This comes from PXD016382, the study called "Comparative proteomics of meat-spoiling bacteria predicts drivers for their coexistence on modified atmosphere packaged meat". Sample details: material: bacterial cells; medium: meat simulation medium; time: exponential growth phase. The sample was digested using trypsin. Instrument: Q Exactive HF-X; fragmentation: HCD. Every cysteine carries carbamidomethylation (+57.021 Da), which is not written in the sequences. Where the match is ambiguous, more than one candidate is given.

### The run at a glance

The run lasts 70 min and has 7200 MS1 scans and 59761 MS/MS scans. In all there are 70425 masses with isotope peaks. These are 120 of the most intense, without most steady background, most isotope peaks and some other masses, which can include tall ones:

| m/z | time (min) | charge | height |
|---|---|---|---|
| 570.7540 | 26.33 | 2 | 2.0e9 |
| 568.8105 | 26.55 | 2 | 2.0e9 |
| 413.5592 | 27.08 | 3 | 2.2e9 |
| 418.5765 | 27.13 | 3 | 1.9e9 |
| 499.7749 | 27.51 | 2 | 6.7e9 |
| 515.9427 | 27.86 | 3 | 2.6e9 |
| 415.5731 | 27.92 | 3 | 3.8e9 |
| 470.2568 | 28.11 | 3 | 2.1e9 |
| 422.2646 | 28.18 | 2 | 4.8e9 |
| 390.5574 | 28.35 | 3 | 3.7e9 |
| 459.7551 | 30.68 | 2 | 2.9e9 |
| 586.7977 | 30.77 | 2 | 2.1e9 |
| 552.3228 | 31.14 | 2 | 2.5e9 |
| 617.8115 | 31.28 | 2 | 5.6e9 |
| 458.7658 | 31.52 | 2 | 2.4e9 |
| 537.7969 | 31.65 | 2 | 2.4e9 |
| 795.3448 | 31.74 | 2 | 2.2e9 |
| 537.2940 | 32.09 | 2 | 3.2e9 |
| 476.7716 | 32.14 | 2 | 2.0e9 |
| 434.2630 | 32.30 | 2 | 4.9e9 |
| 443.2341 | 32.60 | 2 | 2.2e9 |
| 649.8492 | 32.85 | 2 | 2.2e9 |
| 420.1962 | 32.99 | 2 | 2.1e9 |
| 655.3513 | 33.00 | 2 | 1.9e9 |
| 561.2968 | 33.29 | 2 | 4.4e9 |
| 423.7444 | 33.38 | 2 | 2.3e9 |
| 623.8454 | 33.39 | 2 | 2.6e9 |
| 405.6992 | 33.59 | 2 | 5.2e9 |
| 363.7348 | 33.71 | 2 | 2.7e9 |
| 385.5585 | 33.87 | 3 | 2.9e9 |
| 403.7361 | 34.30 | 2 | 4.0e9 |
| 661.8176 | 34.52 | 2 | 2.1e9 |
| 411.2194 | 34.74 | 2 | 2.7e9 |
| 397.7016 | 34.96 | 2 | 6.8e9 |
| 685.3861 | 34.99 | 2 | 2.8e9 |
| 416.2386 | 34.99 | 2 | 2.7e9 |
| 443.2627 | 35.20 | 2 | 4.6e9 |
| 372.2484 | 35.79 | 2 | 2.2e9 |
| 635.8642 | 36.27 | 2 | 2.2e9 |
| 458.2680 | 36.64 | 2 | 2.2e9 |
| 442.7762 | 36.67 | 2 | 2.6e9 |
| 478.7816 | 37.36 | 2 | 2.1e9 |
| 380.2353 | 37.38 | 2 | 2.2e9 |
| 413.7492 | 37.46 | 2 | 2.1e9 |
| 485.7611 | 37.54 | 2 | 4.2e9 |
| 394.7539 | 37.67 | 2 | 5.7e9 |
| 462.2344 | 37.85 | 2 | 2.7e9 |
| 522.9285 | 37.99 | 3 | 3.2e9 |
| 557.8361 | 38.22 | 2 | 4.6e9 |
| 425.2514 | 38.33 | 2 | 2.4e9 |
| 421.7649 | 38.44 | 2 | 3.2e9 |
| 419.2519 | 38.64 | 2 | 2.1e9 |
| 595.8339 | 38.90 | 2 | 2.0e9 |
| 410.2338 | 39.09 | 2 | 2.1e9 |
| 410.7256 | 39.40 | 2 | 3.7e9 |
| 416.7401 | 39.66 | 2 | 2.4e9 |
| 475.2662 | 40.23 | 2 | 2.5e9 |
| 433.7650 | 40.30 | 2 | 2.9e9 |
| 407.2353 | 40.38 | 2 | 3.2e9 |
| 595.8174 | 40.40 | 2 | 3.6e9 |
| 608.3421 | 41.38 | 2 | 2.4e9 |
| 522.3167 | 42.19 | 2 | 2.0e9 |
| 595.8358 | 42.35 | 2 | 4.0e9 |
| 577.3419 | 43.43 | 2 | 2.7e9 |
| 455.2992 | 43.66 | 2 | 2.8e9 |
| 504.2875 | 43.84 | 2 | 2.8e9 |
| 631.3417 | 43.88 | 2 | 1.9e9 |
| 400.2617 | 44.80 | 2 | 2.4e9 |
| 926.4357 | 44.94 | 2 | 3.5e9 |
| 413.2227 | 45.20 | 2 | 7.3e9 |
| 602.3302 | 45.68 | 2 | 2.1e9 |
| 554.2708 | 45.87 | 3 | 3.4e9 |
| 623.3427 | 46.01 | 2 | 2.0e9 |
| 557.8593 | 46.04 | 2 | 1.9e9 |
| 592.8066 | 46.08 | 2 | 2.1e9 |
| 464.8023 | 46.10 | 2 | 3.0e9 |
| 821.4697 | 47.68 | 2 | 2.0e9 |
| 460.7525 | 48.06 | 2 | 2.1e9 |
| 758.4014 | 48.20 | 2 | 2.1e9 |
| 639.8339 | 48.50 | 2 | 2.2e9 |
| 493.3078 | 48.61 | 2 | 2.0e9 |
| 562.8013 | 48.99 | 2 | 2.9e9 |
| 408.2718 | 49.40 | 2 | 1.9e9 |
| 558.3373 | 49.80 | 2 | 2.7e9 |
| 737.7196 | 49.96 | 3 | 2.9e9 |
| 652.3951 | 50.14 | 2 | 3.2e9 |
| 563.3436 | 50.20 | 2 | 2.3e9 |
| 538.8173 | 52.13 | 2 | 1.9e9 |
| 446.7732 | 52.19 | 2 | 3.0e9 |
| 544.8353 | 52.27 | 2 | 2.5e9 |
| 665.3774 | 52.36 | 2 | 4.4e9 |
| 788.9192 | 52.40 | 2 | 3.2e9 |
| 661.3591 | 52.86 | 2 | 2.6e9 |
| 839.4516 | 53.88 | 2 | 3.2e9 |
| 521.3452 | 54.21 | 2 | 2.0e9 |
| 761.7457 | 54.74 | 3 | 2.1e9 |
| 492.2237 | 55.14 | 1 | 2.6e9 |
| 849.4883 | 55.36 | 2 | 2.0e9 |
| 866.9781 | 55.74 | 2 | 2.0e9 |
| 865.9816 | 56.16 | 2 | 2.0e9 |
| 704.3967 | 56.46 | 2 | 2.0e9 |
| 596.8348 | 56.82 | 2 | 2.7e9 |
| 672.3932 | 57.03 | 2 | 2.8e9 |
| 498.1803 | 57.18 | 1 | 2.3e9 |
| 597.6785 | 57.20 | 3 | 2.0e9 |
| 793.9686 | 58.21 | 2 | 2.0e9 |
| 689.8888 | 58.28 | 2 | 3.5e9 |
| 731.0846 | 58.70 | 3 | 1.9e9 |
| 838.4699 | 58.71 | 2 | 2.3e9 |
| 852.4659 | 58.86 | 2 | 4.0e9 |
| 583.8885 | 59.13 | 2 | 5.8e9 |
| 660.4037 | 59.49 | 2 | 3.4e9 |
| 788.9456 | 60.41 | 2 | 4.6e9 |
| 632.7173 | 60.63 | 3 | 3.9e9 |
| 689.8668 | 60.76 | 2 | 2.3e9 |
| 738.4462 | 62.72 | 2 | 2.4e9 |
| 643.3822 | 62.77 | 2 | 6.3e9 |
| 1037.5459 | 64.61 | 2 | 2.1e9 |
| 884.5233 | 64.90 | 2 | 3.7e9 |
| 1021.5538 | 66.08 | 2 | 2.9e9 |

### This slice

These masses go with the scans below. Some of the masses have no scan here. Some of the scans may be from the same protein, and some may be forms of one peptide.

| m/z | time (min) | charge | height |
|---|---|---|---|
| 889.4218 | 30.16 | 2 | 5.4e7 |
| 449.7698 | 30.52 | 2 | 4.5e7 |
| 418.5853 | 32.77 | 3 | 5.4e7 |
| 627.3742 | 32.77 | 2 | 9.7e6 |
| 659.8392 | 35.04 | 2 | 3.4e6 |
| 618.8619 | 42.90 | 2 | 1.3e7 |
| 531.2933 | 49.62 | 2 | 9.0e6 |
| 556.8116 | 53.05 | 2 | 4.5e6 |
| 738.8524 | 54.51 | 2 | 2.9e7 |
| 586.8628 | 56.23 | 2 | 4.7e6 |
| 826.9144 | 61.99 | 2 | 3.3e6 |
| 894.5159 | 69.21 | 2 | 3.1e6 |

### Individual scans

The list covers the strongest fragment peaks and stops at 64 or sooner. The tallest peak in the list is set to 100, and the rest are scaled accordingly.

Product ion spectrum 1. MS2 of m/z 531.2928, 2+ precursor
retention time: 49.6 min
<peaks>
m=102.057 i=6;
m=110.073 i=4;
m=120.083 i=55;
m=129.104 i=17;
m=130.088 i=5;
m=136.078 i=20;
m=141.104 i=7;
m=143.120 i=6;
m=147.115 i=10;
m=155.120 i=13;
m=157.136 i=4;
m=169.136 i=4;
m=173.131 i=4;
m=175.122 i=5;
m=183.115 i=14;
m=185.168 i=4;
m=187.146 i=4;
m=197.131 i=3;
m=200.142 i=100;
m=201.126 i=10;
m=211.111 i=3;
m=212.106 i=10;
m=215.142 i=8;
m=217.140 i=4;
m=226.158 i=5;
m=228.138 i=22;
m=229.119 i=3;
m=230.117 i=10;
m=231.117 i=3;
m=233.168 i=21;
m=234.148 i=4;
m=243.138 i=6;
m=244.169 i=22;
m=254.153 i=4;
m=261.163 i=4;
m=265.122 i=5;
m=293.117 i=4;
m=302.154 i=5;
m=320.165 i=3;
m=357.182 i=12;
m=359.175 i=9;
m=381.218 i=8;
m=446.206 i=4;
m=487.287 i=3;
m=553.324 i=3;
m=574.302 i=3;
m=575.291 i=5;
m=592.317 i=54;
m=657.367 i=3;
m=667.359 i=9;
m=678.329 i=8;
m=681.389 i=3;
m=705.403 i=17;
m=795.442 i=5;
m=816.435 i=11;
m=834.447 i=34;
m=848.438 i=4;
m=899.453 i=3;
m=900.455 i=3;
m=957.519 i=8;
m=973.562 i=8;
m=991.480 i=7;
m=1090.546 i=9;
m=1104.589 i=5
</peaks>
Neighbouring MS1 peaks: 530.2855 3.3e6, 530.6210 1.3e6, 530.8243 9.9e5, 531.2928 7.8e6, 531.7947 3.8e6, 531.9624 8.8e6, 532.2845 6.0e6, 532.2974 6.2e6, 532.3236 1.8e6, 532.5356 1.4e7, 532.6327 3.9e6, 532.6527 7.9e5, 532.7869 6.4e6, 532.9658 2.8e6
Candidate: NIELPNFSK
ID confidence: 0.99
Alternative assignments: none in contention
Matched peaks:
200.14 → a2
120.08 → imm(F)
592.32 → y5
834.45 → y7
228.14 → b2
129.10 → y1-H2O
705.40 → y6
357.18 → b3
816.44 → y7-H2O
147.12 → y1
212.11 → internal PN
359.18 → internal PNF
381.22 → y3
215.14 → internal IE-CO
102.06 → imm(E)
243.14 → internal IE
575.29 → y5-NH3
130.09 → y1-NH3
234.15 → y2
211.11 → b2-NH3
574.30 → y5-H2O

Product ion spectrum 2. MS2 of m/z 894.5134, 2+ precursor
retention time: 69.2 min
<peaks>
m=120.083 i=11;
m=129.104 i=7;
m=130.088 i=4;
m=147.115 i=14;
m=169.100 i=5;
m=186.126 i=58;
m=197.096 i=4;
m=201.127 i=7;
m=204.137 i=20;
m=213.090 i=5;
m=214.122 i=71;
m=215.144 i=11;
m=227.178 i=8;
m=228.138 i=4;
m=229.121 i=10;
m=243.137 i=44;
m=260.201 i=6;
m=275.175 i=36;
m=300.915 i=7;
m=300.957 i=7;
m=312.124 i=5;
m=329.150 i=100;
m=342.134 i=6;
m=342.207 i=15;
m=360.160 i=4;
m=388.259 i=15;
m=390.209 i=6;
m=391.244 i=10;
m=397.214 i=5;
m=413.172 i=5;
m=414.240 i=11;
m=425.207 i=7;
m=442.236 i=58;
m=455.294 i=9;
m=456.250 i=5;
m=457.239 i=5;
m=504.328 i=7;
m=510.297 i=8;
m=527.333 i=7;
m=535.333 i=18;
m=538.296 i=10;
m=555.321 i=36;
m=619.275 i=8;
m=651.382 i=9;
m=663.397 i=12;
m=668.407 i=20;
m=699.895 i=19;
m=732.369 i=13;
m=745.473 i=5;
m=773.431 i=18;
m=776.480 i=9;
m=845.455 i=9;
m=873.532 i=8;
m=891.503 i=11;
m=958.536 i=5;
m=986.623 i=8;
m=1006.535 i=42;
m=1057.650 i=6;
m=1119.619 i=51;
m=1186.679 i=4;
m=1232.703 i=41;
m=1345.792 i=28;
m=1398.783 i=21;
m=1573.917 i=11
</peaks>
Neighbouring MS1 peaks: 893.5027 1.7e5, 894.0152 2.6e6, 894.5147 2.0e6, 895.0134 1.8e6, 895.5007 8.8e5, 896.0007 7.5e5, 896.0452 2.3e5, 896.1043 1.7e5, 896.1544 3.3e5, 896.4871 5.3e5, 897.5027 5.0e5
Candidate: NVDILLIDDIQFIAGK selected as M+1
ID confidence: 0.99
Alternative assignments: none in contention
Matched peaks:
329.15 → b3
214.12 → b2
442.24 → b4
186.13 → a2
1119.62 → y10
1006.54 → y9
1232.70 → y11
275.18 → y3
555.32 → b5
1345.79 → y12
204.14 → y2
668.41 → b6
535.33 → y5
342.21 → internal DIL
388.26 → y4
147.12 → y1
663.40 → y6
891.50 → y8
1573.92 → y14
414.24 → a4
120.08 → imm(F)
229.12 → internal DI
538.30 → b5-NH3
651.38 → b6-NH3
455.29 → internal DILL
776.48 → y7
227.18 → internal IL
129.10 → y1-H2O
201.13 → internal DI-CO
425.21 → b4-NH3
457.24 → internal LIDD
312.12 → b3-NH3
130.09 → y1-NH3
197.10 → b2-NH3

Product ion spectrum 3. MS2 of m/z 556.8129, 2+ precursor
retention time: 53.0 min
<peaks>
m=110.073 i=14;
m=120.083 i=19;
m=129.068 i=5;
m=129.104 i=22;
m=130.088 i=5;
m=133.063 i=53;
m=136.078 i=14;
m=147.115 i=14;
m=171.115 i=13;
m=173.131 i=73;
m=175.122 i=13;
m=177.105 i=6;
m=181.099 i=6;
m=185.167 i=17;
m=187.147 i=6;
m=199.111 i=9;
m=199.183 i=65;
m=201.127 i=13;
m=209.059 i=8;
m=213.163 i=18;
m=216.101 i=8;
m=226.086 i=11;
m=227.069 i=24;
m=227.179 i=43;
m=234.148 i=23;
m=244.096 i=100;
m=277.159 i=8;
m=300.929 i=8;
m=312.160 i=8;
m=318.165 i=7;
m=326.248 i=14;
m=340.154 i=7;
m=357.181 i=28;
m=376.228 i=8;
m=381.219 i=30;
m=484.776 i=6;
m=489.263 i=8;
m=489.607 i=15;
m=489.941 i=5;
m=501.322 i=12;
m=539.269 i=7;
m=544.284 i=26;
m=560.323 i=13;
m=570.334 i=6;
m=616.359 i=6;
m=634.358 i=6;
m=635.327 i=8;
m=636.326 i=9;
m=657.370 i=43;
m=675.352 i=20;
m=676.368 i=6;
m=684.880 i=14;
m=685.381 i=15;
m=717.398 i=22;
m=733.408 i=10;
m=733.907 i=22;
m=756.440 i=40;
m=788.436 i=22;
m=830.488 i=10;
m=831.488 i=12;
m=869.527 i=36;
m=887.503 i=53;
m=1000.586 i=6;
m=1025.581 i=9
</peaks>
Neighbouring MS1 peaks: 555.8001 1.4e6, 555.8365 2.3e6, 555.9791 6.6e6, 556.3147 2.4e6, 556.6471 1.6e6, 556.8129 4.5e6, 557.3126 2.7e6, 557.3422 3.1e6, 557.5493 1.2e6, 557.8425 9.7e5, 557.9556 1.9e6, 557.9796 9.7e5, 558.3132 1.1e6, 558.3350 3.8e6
Candidate: DQLVLYFSK
ID confidence: 0.99
Alternative assignments: none in contention
Matched peaks:
244.10 → b2
657.37 → y5
756.44 → y6
869.53 → y7
381.22 → y3
357.18 → b3
544.28 → y4
227.07 → b2-NH3
234.15 → y2
129.10 → y1-H2O
120.08 → imm(F)
147.12 → y1
136.08 → imm(Y)
226.09 → b2-H2O
376.23 → internal VLY
216.10 → a2
340.15 → b3-NH3
130.09 → y1-NH3
Likely interfering peptide: IIVLDLSANR, charge 2, m/z 557.34; its peaks: y1 175.12, b2 227.18, b3 326.25, y5 560.32, y6 675.35, y7 788.44, y8 887.50

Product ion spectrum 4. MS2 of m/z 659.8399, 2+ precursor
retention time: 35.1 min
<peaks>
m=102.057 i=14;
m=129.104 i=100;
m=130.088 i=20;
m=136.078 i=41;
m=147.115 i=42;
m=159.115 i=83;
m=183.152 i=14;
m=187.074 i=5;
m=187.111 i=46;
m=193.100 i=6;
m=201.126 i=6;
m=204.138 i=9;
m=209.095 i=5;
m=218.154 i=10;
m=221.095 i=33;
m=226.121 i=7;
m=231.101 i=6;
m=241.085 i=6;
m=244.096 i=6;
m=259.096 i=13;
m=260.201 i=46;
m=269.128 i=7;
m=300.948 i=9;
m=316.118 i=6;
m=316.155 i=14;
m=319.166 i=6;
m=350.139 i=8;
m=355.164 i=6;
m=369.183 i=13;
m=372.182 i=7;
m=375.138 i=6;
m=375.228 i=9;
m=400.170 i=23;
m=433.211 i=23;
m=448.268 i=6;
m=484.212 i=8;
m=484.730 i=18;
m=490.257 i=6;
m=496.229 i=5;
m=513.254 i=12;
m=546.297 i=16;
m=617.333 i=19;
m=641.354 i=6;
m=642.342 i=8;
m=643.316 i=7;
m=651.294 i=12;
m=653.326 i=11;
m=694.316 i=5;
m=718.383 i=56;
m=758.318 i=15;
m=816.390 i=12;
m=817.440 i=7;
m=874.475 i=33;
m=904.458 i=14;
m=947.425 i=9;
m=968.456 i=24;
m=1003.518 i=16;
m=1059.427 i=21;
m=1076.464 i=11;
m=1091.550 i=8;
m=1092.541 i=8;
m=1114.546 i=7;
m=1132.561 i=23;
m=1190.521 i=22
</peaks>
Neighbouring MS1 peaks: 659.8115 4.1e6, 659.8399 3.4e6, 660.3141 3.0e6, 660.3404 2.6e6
Candidate: SVEEGVTAINDGK
ID confidence: 0.99
Alternative assignments: none in contention
Matched peaks:
129.10 → y1-H2O
159.12 → a2
718.38 → y7
187.11 → b2
147.12 → y1
874.48 → y9
433.21 → y4
1132.56 → y11
130.09 → y1-NH3
617.33 → y6
546.30 → y5
1003.52 → y10
316.16 → b3
102.06 → imm(E)
204.14 → y2
484.21 → b5-H2O
1114.55 → y11-H2O
319.17 → y3
316.12 → internal EEG
Likely interfering peptide: KNEMYYDDIK, charge 2, m/z 659.81; its peaks: y2 260.20, y3 375.23, y4 490.26, y5 653.33, y6 816.39, y7 947.43, b8 1059.43, y9 1190.52

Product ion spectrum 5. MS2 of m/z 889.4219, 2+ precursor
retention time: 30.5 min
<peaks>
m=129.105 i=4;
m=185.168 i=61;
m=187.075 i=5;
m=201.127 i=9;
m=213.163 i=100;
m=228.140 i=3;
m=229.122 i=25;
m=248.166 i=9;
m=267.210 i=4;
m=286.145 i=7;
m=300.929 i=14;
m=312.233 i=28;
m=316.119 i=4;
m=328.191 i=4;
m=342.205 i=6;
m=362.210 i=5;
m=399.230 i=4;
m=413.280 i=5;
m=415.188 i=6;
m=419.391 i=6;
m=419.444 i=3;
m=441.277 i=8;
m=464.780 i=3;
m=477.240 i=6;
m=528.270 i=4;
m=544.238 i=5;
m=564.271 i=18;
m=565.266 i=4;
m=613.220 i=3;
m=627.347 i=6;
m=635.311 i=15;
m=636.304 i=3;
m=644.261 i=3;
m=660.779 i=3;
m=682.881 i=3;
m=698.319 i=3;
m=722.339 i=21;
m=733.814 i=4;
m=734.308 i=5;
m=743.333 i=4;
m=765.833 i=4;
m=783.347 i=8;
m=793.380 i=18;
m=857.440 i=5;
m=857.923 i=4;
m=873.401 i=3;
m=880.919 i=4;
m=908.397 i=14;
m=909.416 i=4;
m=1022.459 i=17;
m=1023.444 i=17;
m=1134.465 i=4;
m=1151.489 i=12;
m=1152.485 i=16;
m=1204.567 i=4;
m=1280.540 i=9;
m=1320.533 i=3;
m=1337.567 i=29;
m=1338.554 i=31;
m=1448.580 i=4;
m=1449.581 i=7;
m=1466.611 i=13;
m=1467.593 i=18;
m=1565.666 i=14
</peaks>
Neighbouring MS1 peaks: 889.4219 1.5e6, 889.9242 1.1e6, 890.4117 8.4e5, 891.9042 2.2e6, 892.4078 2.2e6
Candidate: VIVEGEENDASASDNTK
ID confidence: 0.99
Alternative assignments: none in contention
Matched peaks:
213.16 → b2
185.17 → a2
1337.57 → y13
312.23 → b3
229.12 → internal VE
722.34 → y7
793.38 → y8
564.27 → y5
1022.46 → y10
1152.49 → y11 13C
635.31 → y6
908.40 → y9
1565.67 → y15
1466.61 → y14
1151.49 → y11
248.17 → y2
201.13 → internal VE-CO
1280.54 → y12
441.28 → b4
783.35 → y15++
1449.58 → y14-NH3
286.15 → internal VEG
627.35 → b6
342.21 → internal IVE
415.19 → internal VEGE
477.24 → y4
362.21 → y3
187.08 → internal EG
413.28 → a4
1134.47 → y11-NH3
316.12 → internal EGE
129.11 → y1-H2O
399.23 → internal IVEG
880.92 → precursor-NH3++
733.81 → y14++
1448.58 → y14-H2O
1320.53 → y13-NH3
660.78 → y13-NH3++

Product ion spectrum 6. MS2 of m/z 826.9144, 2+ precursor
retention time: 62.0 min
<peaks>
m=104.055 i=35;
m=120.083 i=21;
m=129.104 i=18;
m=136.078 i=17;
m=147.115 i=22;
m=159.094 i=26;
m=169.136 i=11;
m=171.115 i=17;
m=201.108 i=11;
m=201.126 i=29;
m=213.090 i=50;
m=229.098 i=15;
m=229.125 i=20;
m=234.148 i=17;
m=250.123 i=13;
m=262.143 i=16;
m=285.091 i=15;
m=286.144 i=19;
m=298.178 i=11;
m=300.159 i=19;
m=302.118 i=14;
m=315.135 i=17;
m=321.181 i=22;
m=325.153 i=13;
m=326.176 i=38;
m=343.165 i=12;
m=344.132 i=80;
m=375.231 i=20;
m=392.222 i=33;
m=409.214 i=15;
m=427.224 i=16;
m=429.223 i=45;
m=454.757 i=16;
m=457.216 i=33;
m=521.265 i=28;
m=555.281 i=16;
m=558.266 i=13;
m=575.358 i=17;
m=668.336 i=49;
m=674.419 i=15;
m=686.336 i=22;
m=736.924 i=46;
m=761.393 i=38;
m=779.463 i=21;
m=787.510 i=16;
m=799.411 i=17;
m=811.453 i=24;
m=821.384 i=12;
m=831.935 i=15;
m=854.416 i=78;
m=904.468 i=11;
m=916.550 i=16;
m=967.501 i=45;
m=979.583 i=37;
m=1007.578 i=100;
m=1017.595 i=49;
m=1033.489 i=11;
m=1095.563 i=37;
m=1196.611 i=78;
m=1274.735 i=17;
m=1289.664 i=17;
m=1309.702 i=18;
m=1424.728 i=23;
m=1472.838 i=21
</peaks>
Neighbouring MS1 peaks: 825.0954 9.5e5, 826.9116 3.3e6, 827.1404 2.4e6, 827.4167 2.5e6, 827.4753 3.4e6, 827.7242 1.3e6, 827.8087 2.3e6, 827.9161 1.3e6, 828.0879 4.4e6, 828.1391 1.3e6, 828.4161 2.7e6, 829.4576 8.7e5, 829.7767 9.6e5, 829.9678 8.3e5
Candidate: MPDITQIWFEASSK
ID confidence: 0.99
Alternative assignments: none in contention
Matched peaks:
344.13 → b3
1196.61 → y10
854.42 → y7
213.09 → internal PD
668.34 → y6
429.22 → a4
967.50 → y8
761.39 → y13++
326.18 → internal PDI
1095.56 → y9
104.06 → imm(M)
392.22 → y4
457.22 → b4
521.27 → y5
159.09 → imm(W)
1424.73 → y12
321.18 → y3
147.12 → y1
120.08 → imm(F)
129.10 → y1-H2O
1309.70 → y11
799.41 → b7
234.15 → y2
555.28 → internal PDITQ
427.22 → internal PDIT
558.27 → b5
201.11 → a2
Likely interfering peptide: LDGAAQRVPVPTGSLTELVTVLDK, charge 3, m/z 827.14; its peaks: y2 262.14, b3 286.14, y3 375.23, y6 674.42, b8 811.45, y8 916.55, b10 1007.58, y9 1017.60, y12 1274.74, y14 1472.84

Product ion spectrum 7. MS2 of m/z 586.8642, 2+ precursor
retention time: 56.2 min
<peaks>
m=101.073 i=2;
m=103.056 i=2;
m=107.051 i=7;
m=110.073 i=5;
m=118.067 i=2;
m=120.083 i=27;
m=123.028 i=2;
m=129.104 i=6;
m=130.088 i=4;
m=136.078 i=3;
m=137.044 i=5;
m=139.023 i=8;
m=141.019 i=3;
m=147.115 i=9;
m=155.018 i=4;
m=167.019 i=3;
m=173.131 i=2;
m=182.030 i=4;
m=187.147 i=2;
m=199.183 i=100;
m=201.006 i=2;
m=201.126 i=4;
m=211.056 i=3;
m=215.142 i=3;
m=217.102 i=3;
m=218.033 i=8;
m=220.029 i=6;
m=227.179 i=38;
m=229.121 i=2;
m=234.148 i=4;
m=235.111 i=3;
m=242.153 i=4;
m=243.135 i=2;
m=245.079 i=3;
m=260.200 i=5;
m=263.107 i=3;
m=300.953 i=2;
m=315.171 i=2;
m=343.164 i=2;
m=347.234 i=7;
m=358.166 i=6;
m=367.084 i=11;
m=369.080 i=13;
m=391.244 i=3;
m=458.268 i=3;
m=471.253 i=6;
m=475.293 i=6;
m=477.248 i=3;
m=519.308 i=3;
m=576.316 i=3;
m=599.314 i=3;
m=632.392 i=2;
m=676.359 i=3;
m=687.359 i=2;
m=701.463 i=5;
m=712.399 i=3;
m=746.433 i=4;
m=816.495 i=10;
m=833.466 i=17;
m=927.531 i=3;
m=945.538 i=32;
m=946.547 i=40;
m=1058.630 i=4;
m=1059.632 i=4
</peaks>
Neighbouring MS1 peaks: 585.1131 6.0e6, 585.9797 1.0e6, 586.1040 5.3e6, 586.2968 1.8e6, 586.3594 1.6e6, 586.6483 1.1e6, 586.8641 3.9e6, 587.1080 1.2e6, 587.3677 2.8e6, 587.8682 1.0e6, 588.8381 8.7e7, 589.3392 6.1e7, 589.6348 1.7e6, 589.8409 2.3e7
Candidate: LLLSNIQMLK
ID confidence: 0.99
Alternative assignments: none in contention
Matched peaks:
199.18 → a2
946.55 → y8
227.18 → b2
833.47 → y7
147.12 → y1
129.10 → y1-H2O
260.20 → y2
746.43 → y6
242.15 → internal IQ
1059.63 → y9
130.09 → y1-NH3
201.13 → internal LS
391.24 → y3
519.31 → y4
632.39 → y5
101.07 → imm(Q)
173.13 → internal LS-CO
315.17 → internal LSN

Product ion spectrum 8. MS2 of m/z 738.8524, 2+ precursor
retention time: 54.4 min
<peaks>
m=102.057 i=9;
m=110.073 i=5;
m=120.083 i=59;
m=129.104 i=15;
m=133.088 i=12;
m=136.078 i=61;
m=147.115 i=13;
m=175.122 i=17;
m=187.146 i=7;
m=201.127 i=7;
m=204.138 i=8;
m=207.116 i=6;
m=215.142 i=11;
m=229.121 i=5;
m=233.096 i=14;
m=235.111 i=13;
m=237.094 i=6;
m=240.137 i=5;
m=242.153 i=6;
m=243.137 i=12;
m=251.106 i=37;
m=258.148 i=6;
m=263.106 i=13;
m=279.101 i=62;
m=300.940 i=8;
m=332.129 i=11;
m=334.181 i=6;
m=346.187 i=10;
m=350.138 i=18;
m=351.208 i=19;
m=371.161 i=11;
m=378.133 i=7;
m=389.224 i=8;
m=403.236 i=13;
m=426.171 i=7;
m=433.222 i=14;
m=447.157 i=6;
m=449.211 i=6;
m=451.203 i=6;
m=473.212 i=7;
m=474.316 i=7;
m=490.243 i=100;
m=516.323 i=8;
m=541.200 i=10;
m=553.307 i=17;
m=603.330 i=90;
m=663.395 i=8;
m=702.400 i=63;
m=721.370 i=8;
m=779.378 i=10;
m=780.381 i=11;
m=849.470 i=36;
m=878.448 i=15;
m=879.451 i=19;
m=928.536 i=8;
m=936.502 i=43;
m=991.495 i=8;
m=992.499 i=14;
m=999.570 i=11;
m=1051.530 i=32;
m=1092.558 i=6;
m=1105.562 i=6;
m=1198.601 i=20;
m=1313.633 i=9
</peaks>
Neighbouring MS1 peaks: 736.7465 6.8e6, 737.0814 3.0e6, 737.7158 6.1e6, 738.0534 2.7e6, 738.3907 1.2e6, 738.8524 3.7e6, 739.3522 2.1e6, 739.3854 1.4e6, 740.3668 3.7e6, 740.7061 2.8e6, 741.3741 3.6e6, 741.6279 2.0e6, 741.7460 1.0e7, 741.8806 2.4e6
Candidate: YDFDSFVIGSGNR
ID confidence: 0.99
Alternative assignments: none in contention
Matched peaks:
490.24 → y5
603.33 → y6
702.40 → y7
279.10 → b2
136.08 → imm(Y)
120.08 → imm(F)
936.50 → y9
251.11 → a2
849.47 → y8
1051.53 → y10
1198.60 → y11
350.14 → internal FDS
175.12 → y1
433.22 → y4
263.11 → internal DF
235.11 → internal SF
332.13 → internal FDS-H2O
541.20 → b4
346.19 → y3
1313.63 → y12
473.21 → y5-NH3
426.17 → b3
378.13 → internal DFD
207.12 → internal SF-CO
258.15 → internal IGS
449.21 → internal DSFV
334.18 → internal SFV
240.14 → internal IGS-H2O
Likely interfering peptide: LGEHNIDVLEGNEQFINAAK, charge 3, m/z 737.72; its peaks: y1 147.12, y4 403.24, y5 516.32, y6 663.40, b7 779.38, b8 878.45

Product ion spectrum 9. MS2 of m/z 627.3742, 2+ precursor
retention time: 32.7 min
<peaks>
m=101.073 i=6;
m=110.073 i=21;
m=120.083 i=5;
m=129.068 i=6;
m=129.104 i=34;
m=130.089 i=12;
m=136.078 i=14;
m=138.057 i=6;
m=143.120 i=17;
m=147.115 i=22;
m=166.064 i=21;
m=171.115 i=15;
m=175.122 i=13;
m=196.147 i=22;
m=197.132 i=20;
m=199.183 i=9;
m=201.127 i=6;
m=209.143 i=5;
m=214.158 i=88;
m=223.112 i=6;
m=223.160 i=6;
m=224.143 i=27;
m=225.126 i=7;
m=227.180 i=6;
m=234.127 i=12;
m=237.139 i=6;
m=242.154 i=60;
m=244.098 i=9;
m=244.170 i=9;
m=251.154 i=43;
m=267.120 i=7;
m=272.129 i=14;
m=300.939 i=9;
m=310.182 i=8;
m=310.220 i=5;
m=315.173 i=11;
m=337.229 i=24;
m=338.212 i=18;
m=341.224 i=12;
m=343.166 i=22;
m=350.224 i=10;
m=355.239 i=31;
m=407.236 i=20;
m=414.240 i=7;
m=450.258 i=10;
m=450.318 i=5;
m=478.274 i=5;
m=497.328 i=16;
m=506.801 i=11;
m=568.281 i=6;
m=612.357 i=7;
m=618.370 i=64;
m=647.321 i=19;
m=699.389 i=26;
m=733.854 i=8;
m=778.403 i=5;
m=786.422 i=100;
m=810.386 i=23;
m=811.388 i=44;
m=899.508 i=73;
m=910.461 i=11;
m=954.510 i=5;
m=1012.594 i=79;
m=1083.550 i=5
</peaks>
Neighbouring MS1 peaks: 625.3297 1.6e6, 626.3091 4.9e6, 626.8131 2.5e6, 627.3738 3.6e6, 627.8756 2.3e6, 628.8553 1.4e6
Candidate: QIIISSDRPPK
ID confidence: 0.99
Alternative assignments: none in contention
Matched peaks:
786.42 → y7
214.16 → a2
1012.59 → y9
899.51 → y8
618.37 → precursor-H2O++
242.15 → b2
129.10 → y1-H2O
355.24 → b3
224.14 → b2-H2O
699.39 → y6
337.23 → b3-H2O
147.12 → y1
338.21 → b3-NH3
497.33 → y4
341.22 → y3
130.09 → y1-NH3
506.80 → y9++
450.26 → y8++
244.17 → y2
199.18 → internal II-CO
612.36 → y5
225.13 → b2-NH3
101.07 → a1
201.13 → internal IS
227.18 → internal II
450.32 → b4-H2O
Likely interfering peptide: VGDAVYGAASADR, charge 2, m/z 626.31; its peaks: y1 175.12, b3 272.13, b4 343.17, y7 647.32, y8 810.39

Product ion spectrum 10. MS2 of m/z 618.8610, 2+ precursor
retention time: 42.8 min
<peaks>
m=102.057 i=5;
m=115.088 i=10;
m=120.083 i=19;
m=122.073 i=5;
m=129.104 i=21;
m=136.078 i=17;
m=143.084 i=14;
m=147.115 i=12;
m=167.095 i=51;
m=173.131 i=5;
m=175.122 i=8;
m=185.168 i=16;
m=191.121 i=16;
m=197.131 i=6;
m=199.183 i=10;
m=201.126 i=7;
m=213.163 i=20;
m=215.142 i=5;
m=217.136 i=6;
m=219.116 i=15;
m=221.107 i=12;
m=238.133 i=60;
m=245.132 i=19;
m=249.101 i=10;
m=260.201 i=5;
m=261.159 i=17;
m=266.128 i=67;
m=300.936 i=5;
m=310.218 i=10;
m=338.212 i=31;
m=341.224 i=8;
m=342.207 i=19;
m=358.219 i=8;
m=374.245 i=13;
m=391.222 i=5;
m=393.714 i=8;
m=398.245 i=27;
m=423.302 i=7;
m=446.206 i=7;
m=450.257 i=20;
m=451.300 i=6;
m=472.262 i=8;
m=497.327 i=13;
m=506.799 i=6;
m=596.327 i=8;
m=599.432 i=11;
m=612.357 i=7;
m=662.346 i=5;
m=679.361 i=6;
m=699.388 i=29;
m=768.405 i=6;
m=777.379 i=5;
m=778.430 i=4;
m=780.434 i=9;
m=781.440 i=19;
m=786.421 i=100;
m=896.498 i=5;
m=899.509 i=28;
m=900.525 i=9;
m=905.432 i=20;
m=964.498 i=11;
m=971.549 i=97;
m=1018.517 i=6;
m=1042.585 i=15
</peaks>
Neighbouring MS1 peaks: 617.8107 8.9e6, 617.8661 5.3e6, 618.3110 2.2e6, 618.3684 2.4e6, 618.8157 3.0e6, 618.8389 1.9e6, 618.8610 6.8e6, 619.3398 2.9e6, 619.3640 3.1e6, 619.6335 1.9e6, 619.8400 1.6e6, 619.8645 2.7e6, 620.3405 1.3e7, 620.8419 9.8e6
Relative to scan 9, the neutral mass is about 17.03 Da lighter. Shared peaks include that scan's y3, y4, y5, y6, y7, y8, y8++ and y9++. Shifted by that mass: scan 9's b3 to 338.21.
Candidate: (-17.03)-QIIISSDRPPK
ID confidence: 0.99
Alternative assignments: none in contention
Matched peaks:
786.42 → y7
338.21 → b3
699.39 → y6
899.51 → y8
129.10 → y1-H2O
450.26 → y8++
497.33 → y4
147.12 → y1
310.22 → a3
341.22 → y3
393.71 → y7++
423.30 → a4
612.36 → y5
446.21 → internal SSDR
506.80 → y9++
197.13 → a2
768.41 → y7-H2O
451.30 → b4
896.50 → b8

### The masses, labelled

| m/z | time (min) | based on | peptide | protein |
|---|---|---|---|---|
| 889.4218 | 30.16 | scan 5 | VIVEGEENDASASDNTK | dnaA |
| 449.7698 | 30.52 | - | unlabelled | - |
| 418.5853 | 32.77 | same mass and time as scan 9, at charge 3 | QIIISSDRPPK | dnaA |
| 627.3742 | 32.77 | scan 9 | QIIISSDRPPK | dnaA |
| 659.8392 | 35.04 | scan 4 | SVEEGVTAINDGK | Putative transcriptional regulator (A0A1D2KS64) |
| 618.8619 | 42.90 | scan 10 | (-17.03)-QIIISSDRPPK | dnaA |
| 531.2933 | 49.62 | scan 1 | NIELPNFSK | PASTA domain-containing protein (A0A291BXH5) |
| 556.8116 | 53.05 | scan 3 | DQLVLYFSK | PASTA domain-containing protein (A0A291BXH5) |
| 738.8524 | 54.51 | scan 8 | YDFDSFVIGSGNR | dnaA |
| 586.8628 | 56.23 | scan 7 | LLLSNIQMLK | Putative endonuclease Z1 domain-containing protein (A0A1D2LAA9) |
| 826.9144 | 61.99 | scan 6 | MPDITQIWFEASSK | dnaA |
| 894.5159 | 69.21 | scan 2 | NVDILLIDDIQFIAGK selected as M+1 | dnaA |

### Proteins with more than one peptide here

- Scans 1 and 3: 2 peptides of PASTA domain-containing protein (CNY62_05020, A0A291BXH5). These scans cover residues 256-264 and 272-280 of its 515 residues.
- Scans 2, 5, 6, 8, 9 and 10: 5 peptides of Chromosomal replication initiator protein DnaA (dnaA, A0A1D2KLJ2). These scans cover residues 1-14, 78-94, 115-127, 207-222 and 242-252 of its 447 residues.